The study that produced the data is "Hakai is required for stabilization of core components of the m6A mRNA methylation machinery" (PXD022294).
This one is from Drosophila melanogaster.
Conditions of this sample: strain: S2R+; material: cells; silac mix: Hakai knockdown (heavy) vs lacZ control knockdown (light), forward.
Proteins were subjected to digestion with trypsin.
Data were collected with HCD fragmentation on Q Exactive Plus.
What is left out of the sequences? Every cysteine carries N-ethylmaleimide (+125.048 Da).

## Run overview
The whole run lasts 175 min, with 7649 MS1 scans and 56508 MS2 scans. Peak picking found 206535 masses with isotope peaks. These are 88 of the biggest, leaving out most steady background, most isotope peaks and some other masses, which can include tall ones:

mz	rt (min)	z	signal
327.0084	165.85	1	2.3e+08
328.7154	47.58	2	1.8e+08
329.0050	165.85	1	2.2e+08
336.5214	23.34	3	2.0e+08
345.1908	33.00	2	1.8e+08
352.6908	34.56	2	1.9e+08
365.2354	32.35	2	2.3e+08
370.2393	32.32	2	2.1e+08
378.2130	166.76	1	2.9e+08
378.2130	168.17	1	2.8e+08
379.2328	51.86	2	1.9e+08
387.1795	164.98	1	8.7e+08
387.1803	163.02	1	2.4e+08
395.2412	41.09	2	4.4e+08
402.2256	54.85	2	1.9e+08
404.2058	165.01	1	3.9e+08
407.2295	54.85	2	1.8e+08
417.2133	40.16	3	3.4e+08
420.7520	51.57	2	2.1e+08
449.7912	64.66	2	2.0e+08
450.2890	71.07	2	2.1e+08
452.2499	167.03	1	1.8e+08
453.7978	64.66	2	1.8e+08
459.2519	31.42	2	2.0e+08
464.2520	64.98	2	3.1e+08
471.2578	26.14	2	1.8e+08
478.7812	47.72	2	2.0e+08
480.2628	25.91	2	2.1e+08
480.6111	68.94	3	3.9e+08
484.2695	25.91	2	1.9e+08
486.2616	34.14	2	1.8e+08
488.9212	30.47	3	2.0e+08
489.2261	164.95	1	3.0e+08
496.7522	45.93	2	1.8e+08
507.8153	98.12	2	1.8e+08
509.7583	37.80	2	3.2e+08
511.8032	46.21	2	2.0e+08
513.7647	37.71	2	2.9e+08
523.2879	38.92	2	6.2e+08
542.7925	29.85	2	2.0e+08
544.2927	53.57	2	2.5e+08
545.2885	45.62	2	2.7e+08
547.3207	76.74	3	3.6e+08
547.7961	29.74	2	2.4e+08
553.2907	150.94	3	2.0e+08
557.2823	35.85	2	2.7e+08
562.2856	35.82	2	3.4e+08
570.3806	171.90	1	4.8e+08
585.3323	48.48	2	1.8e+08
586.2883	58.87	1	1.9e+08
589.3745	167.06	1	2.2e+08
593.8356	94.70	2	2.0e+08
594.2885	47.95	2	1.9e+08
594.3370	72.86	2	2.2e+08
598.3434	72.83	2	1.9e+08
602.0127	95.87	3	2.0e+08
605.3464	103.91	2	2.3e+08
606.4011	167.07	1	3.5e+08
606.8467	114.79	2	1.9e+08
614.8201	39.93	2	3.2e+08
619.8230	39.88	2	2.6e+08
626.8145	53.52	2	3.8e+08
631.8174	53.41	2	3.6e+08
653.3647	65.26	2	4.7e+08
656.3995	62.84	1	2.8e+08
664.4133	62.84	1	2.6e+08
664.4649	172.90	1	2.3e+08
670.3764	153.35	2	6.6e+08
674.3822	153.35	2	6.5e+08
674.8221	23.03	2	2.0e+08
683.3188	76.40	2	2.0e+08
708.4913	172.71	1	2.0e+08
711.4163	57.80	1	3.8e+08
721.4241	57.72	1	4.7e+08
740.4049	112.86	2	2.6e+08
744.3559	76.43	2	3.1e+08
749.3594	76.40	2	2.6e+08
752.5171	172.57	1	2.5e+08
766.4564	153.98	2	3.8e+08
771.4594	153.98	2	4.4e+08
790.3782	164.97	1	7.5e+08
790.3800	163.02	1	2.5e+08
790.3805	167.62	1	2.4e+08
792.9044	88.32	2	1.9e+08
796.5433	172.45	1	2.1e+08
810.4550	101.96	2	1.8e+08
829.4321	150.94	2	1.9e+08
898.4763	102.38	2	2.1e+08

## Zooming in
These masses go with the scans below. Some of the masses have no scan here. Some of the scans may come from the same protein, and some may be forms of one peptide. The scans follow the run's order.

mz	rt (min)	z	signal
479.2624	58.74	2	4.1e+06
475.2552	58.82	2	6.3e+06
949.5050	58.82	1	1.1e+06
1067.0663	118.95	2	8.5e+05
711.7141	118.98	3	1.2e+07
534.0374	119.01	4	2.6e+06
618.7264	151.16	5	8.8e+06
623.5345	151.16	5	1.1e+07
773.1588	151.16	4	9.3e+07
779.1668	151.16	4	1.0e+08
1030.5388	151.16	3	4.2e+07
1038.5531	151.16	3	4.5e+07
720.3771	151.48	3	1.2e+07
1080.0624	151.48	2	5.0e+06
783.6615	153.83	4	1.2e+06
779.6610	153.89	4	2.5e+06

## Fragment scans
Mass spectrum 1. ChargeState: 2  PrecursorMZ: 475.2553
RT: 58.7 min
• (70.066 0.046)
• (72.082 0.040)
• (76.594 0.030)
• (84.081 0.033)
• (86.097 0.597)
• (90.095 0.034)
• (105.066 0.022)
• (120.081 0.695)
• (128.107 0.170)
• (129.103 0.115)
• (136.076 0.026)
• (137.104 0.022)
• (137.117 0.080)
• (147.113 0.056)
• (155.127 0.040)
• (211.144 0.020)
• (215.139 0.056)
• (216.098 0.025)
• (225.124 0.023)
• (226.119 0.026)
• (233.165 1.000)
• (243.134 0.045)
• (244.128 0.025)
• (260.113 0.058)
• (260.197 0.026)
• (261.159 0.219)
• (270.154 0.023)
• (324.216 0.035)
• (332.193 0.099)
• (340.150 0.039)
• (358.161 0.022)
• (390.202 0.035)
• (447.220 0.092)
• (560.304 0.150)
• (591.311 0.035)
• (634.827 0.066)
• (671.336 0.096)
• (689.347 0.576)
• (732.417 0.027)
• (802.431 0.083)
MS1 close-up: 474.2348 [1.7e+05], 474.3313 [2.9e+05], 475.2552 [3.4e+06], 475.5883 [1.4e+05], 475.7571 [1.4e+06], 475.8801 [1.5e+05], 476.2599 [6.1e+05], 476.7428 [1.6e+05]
Assignment: FIELDANK
Certainty: 99%
Fragment assignments: 147.113 y1 | 332.193 y3 | 447.220 y4 | 560.304 y5 | 802.431 y7 | 261.159 b2 | 390.202 b3 | 689.347 b6 | 129.103 y1-H2O | 244.128 y2-NH3 | 671.336 b6-H2O | 233.165 a2 | 215.139 IE-CO internal | 225.124 IE-H2O internal | 243.134 IE internal | 340.150 ELD-H2O internal | 358.161 ELD internal | 84.081 immonium K-NH3 | 86.097 immonium L/I | 120.081 immonium F

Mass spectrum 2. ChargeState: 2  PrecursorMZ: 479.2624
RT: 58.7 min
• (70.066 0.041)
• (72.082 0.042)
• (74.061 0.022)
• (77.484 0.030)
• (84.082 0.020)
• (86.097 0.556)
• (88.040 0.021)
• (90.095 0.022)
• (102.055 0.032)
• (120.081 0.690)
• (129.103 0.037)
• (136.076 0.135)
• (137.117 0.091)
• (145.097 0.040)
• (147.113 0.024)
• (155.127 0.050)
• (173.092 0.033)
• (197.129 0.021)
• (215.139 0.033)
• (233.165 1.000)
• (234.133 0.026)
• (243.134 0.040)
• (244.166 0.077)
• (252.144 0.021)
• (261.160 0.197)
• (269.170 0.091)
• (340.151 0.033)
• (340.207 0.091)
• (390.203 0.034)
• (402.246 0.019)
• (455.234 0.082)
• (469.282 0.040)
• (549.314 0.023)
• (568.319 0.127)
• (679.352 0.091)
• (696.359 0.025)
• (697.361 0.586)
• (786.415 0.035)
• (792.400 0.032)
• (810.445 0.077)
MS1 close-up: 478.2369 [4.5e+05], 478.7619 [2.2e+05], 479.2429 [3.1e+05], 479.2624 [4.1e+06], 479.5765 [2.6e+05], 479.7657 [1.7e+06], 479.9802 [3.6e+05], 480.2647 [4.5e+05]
Against scan 1, this peptide measures about 8.01 Da heavier. Recurring here: scan 1's b2 and b3. Shifted by that mass: scan 1's y1 to 155.127, y3 to 340.207, y4 to 455.234, y5 to 568.319, y7 to 810.445.
Assignment: FIELDANK[+8.0142]
Certainty: 99%
Fragment assignments: 155.127 y1 | 269.170 y2 | 340.207 y3 | 455.234 y4 | 568.319 y5 | 697.361 y6 | 810.445 y7 | 261.160 b2 | 390.203 b3 | 137.117 y1-H2O | 252.144 y2-NH3 | 679.352 y6-H2O | 233.165 a2 | 215.139 IE-CO internal | 243.134 IE internal | 86.097 immonium L/I | 88.040 immonium D | 102.055 immonium E | 120.081 immonium F

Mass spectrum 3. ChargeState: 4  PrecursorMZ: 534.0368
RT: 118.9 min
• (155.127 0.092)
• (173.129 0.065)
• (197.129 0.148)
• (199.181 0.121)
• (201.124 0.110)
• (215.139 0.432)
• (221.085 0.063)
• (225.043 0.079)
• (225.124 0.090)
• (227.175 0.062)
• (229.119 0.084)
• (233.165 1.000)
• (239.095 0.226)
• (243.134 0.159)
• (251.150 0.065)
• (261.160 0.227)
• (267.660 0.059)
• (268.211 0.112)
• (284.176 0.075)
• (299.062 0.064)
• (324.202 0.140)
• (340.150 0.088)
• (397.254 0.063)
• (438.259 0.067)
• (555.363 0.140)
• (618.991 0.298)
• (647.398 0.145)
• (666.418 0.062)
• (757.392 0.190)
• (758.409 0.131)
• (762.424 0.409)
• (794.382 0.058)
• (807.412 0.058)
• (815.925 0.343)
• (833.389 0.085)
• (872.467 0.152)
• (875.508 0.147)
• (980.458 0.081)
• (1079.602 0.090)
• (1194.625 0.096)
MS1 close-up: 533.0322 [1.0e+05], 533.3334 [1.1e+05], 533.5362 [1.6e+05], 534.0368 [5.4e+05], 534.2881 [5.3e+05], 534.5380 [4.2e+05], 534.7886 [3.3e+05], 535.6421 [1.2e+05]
Assignment: FIELDANK[+8.0142]DGFIDLHELK[+8.0142]
Certainty: 99%
Fragment assignments: 155.127 y1 | 268.211 y2 | 397.254 y3 | 267.660 y4 2+ | 647.398 y5 | 324.202 y5 2+ | 762.424 y6 | 875.508 y7 | 438.259 y7 2+ | 1079.602 y9 | 1194.625 y10 | 758.409 y13 2+ | 815.925 y14 2+ | 872.467 y15 2+ | 261.160 b2 | 807.412 y14-NH3 2+ | 233.165 a2 | 201.124 LD-CO internal | 215.139 IE-CO internal | 225.124 IE-H2O internal | 229.119 LD internal | 243.134 IE internal | 251.150 LH internal

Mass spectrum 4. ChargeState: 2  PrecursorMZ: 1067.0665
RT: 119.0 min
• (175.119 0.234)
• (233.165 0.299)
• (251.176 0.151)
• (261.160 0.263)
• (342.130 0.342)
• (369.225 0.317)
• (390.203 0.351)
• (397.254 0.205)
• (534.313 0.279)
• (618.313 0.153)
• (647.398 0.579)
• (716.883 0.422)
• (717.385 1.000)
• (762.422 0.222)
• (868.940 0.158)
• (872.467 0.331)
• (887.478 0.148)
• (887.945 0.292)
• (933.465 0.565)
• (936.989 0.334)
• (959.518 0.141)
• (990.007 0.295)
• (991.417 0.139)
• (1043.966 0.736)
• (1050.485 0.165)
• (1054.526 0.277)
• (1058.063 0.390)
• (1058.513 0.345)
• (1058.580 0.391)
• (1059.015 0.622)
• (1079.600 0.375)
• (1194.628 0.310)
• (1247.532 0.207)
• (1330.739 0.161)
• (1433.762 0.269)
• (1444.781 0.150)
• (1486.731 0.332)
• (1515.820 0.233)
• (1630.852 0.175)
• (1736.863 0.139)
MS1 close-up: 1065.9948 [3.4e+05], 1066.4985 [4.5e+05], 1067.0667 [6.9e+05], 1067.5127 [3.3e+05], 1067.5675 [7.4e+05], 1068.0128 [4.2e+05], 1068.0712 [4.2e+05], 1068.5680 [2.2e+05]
Same neutral mass as scan 3, at another charge and at about the same time. The peaks in common include that scan's b2, y3, y5, y6, y9, y10 and y15 2+.
Assignment: FIELDANK[+8.0142]DGFIDLHELK[+8.0142]
Certainty: 99%
Fragment assignments: 397.254 y3 | 534.313 y4 | 647.398 y5 | 762.422 y6 | 1079.600 y9 | 1194.628 y10 | 1330.739 y11 | 1444.781 y12 | 1515.820 y13 | 1630.852 y14 | 872.467 y15 2+ | 936.989 y16 2+ | 261.160 b2 | 390.203 b3 | 618.313 b5 | 1054.526 b9 | 1486.731 b13 | 1736.863 b15 | 868.940 b15 2+ | 933.465 b16 2+ | 990.007 b17 2+ | 233.165 a2 | 1058.063 p-H2O 2+

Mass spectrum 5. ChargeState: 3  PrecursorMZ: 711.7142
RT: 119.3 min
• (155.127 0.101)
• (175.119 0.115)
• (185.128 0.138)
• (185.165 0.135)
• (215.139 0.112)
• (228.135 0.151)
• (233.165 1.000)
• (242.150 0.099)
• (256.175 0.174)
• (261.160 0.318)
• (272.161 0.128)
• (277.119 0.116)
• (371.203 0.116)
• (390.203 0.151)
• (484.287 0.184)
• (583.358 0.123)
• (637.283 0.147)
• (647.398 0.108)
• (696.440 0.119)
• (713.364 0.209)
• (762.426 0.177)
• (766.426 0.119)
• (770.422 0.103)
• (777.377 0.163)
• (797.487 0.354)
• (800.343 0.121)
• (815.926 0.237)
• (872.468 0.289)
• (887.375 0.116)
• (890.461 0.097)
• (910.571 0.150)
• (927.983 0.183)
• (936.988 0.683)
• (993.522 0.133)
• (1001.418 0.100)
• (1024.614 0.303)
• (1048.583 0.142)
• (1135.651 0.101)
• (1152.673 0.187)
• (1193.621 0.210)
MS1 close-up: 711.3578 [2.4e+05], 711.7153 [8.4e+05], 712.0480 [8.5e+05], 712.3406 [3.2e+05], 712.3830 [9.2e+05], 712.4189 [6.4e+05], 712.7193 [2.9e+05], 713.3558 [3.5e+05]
Same neutral mass as scan 4, in a different charge state and at about the same time. Shared peaks include scan 4's b2, b3, y5, y6, y15 2+ and y16 2+.
Assignment: FIELDANK[+8.0142]DGFIDLHELK[+8.0142]
Certainty: 90%
Fragment assignments: 155.127 y1 | 647.398 y5 | 762.426 y6 | 815.926 y14 2+ | 872.468 y15 2+ | 936.988 y16 2+ | 993.522 y17 2+ | 261.160 b2 | 390.203 b3 | 927.983 y16-H2O 2+ | 233.165 a2

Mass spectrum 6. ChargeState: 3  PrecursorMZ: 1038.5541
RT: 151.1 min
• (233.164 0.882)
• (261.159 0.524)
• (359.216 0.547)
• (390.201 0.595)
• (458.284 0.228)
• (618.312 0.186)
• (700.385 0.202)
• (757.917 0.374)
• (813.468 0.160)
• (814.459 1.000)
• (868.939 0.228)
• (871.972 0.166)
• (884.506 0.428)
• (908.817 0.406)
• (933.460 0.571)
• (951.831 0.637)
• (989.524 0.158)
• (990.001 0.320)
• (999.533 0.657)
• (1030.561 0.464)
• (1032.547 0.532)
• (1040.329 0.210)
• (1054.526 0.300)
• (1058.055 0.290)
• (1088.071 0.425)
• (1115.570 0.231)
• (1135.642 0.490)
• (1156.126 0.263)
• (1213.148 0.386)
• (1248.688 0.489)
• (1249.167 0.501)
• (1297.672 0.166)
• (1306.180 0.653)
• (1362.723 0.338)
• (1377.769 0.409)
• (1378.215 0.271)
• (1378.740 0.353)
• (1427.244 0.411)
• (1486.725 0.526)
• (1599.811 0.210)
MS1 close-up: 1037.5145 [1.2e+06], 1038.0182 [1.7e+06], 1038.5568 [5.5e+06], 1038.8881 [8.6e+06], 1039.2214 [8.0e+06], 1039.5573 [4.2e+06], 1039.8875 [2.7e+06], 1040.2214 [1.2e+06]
Relative to scan 5, the neutral mass is about 980.52 Da heavier. Recurring here: that scan's b2 and b3. Shifted by that mass, divided by the ion's charge: scan 5's y1 to 1135.642 (y10 here), y14 2+ to 1306.180 (y23 2+ here), y15 2+ to 1362.723 (y24 2+ here), y16 2+ to 1427.244 (y25 2+ here).
Assignment: FIELDANK[+8.0142]DGFIDLHELK[+8.0142]DALNQVGFK[+8.0142]
Certainty: 99%
Fragment assignments: 359.216 y3 | 458.284 y4 | 700.385 y6 | 813.468 y7 | 884.506 y8 | 999.533 y9 | 1135.642 y10 | 1377.769 y12 | 757.917 y13 2+ | 814.459 y14 2+ | 871.972 y15 2+ | 1030.561 y18 2+ | 1088.071 y19 2+ | 1156.126 y20 2+ | 1213.148 y21 2+ | 1306.180 y23 2+ | 1362.723 y24 2+ | 908.817 y24 3+ | 1427.244 y25 2+ | 951.831 y25 3+ | 989.524 y26 3+ | 261.159 b2 | 390.201 b3 | 618.312 b5 | 1054.526 b9 | 1486.725 b13 | 1599.811 b14 | 868.939 b15 2+ | 933.460 b16 2+ | 990.001 b17 2+ | 1058.055 b18 2+ | 1115.570 b19 2+ | 1378.215 b24 2+ | 1297.672 y23-NH3 2+ | 233.164 a2 | 1032.547 p-H2O 3+

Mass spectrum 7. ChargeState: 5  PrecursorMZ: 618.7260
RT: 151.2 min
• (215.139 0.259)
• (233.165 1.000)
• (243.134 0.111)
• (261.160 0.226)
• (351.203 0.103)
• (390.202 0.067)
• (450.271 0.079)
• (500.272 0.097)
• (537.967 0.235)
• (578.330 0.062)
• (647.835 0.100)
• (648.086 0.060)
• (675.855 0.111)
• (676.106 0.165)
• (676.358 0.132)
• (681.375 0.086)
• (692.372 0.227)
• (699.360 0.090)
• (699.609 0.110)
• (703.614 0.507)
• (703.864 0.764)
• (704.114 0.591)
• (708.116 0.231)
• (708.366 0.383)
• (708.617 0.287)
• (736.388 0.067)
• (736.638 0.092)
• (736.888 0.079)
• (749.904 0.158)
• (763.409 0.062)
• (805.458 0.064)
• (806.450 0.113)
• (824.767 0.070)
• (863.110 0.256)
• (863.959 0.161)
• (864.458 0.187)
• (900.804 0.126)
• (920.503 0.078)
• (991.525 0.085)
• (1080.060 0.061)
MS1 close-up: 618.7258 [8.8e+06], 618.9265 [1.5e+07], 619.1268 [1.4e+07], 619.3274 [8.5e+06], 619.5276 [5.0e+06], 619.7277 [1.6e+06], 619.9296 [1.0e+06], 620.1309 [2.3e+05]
Against scan 6, this peptide measures about 24.05 Da lighter. Shared peaks include that scan's b2 and b3. Shifted by that mass, divided by the ion's charge: that scan's y24 3+ to 900.804.
Assignment: FIELDANKDGFIDLHELKDALNQVGFK
Certainty: 99%
Fragment assignments: 351.203 y3 | 450.271 y4 | 578.330 y5 | 692.372 y6 | 805.458 y7 | 991.525 y9 | 681.375 y12 2+ | 749.904 y13 2+ | 500.272 y13 3+ | 806.450 y14 2+ | 537.967 y14 3+ | 863.959 y15 2+ | 920.503 y16 2+ | 1080.060 y19 2+ | 824.767 y22 3+ | 863.110 y23 3+ | 900.804 y24 3+ | 261.160 b2 | 390.202 b3 | 233.165 a2 | 215.139 IE-CO internal | 243.134 IE internal | 864.458 y15 2+ M+1

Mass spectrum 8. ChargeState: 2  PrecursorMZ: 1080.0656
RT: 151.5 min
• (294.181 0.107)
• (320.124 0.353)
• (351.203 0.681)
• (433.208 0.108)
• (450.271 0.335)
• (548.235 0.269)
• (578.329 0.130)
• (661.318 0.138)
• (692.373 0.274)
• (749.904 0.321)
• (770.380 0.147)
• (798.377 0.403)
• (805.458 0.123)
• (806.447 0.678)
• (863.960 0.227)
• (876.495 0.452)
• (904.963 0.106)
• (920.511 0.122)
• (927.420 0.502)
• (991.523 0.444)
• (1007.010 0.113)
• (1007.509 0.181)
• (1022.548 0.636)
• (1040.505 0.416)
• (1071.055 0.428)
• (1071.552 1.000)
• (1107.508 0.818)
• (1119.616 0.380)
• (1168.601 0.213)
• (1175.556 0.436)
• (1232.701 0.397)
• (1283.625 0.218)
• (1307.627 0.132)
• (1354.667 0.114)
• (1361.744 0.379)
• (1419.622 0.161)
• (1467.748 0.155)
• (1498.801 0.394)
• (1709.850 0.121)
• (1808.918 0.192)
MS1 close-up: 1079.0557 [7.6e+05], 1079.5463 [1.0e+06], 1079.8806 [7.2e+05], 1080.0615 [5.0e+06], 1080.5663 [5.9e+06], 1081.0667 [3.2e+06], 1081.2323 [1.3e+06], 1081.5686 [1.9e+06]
Compared with scan 7, this peptide measures about 930.48 Da lighter. Shared peaks include scan 7's y4, y5, y6, y7, y9, y13 2+, y14 2+ and y15 2+.
Assignment: DGFIDLHELKDALNQVGFK
Certainty: 99%
Fragment assignments: 294.181 y2 | 351.203 y3 | 450.271 y4 | 578.329 y5 | 692.373 y6 | 805.458 y7 | 876.495 y8 | 991.523 y9 | 1119.616 y10 | 1232.701 y11 | 1361.744 y12 | 1498.801 y13 | 749.904 y13 2+ | 806.447 y14 2+ | 863.960 y15 2+ | 1022.548 y18 2+ | 320.124 b3 | 433.208 b4 | 548.235 b5 | 661.318 b6 | 798.377 b7 | 927.420 b8 | 1040.505 b9 | 1168.601 b10 | 1283.625 b11 | 1354.667 b12 | 1467.748 b13 | 1709.850 b15 | 1808.918 b16 | 904.963 b16 2+ | 1007.010 b18 2+ | 770.380 a7 | 1071.055 p-H2O 2+ | 1071.552 p-NH3 2+ | 1007.509 b18 2+ M+1

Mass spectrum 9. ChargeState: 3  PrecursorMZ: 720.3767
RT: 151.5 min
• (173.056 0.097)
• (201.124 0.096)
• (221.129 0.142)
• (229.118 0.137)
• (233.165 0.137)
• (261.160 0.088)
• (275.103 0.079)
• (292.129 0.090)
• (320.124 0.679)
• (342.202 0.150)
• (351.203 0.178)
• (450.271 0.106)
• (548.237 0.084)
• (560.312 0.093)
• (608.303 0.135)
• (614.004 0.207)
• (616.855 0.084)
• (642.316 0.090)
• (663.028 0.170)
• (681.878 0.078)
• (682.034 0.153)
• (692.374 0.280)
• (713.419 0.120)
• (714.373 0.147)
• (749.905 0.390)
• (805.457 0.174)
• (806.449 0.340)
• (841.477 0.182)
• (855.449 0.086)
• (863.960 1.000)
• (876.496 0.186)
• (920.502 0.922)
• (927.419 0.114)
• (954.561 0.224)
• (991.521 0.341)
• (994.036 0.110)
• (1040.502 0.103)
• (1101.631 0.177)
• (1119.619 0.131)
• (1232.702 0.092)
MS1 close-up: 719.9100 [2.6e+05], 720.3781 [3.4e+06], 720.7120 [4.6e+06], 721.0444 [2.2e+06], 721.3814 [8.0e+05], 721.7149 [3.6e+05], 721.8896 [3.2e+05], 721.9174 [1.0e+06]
Same neutral mass as scan 8, at another charge and at about the same time. The peaks in common include scan 8's y7, y8, y9, y10, y11, y13 2+, y14 2+ and y15 2+.
Assignment: DGFIDLHELKDALNQVGFK
Certainty: 99%
Fragment assignments: 351.203 y3 | 450.271 y4 | 692.374 y6 | 805.457 y7 | 876.496 y8 | 991.521 y9 | 1119.619 y10 | 560.312 y10 2+ | 1232.702 y11 | 616.855 y11 2+ | 749.905 y13 2+ | 806.449 y14 2+ | 863.960 y15 2+ | 920.502 y16 2+ | 614.004 y16 3+ | 994.036 y17 2+ | 663.028 y17 3+ | 682.034 y18 3+ | 173.056 b2 | 320.124 b3 | 548.237 b5 | 927.419 b8 | 1040.502 b9 | 642.316 b11 2+ | 855.449 y15-NH3 2+ | 292.129 a3 | 714.373 p-H2O 3+ | 201.124 ID-CO internal | 229.118 ID internal | 233.165 FI-CO internal | 261.160 FI internal | 342.202 IDL internal

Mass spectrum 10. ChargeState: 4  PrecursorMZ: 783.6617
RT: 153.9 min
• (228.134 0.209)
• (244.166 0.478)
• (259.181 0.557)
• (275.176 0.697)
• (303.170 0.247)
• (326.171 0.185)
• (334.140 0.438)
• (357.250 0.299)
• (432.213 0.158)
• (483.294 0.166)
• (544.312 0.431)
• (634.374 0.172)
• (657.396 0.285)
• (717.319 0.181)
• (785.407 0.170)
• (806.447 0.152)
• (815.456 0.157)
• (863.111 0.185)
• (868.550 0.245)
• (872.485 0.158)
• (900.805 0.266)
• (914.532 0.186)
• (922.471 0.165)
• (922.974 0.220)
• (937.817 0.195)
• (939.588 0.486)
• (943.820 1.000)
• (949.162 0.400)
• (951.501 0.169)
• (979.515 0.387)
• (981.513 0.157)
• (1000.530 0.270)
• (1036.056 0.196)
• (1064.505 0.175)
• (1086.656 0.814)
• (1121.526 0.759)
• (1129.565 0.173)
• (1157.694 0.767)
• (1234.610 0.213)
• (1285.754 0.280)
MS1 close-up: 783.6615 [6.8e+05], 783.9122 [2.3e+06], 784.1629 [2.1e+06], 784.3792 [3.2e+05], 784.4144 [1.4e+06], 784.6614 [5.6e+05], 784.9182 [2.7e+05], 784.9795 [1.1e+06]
Assignment: none found

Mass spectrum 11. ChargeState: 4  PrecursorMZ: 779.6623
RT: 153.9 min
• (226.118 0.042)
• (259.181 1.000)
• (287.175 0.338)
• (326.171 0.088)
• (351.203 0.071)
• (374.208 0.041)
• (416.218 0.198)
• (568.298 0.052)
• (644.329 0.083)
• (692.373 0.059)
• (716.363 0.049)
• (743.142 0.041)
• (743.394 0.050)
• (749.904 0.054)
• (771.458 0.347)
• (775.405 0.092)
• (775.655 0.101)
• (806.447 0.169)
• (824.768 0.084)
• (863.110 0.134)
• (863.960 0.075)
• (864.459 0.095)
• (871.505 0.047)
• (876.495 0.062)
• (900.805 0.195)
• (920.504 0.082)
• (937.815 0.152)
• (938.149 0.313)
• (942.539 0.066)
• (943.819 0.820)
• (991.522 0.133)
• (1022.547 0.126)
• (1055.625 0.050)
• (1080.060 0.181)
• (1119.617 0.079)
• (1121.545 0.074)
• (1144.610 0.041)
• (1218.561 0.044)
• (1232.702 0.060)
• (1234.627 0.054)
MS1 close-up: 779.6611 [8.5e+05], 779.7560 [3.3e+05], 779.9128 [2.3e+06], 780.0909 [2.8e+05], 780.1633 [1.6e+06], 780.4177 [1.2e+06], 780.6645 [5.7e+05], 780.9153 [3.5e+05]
Against scan 7, this peptide measures about 26.03 Da heavier. Shared peaks include scan 7's y13 2+, y14 2+, y15 2+, y16 2+, y19 2+, y22 3+, y23 3+ and y24 3+. Shifted by that mass: that scan's b3 to 416.218.
Assignment: [+26.0157]-FIELDANKDGFIDLHELKDALNQVGFK
Certainty: 85%
Other possibilities: other, probability 15%
Fragment assignments: 351.203 y3 | 692.373 y6 | 876.495 y8 | 991.522 y9 | 1119.617 y10 | 1232.702 y11 | 749.904 y13 2+ | 806.447 y14 2+ | 863.960 y15 2+ | 920.504 y16 2+ | 1022.547 y18 2+ | 1080.060 y19 2+ | 824.768 y22 3+ | 863.110 y23 3+ | 900.805 y24 3+ | 943.819 y25 3+ | 287.175 b2 | 416.218 b3 | 644.329 b5 | 259.181 a2 | 775.405 p-NH3 4+ | 775.655 p-NH3 4+ M+1 | 864.459 y15 2+ M+1

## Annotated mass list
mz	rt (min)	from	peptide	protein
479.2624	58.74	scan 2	FIELDANK[+8.0142]	Fim
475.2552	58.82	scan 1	FIELDANK	Fim
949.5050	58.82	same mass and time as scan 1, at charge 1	FIELDANK	Fim
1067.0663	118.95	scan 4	FIELDANK[+8.0142]DGFIDLHELK[+8.0142]	Fim
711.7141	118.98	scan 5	FIELDANK[+8.0142]DGFIDLHELK[+8.0142]	Fim
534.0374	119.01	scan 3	FIELDANK[+8.0142]DGFIDLHELK[+8.0142]	Fim
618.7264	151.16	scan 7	FIELDANKDGFIDLHELKDALNQVGFK	Fim
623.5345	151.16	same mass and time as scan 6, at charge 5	FIELDANK[+8.0142]DGFIDLHELK[+8.0142]DALNQVGFK[+8.0142]	Fim
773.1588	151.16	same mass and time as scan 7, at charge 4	FIELDANKDGFIDLHELKDALNQVGFK	Fim
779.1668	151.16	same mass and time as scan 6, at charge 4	FIELDANK[+8.0142]DGFIDLHELK[+8.0142]DALNQVGFK[+8.0142]	Fim
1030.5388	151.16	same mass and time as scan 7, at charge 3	FIELDANKDGFIDLHELKDALNQVGFK	Fim
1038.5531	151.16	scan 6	FIELDANK[+8.0142]DGFIDLHELK[+8.0142]DALNQVGFK[+8.0142]	Fim
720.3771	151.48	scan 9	DGFIDLHELKDALNQVGFK	Fim
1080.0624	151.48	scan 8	DGFIDLHELKDALNQVGFK	Fim
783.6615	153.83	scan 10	unlabelled	-
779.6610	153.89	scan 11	[+26.0157]-FIELDANKDGFIDLHELKDALNQVGFK	Fim

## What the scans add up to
- Scans 1, 2, 3, 4, 5, 6, 7, 8, 9 and 11: 4 peptides of Fimbrin (Fim, O61604). These scans cover residues 23-49 of its 640 residues.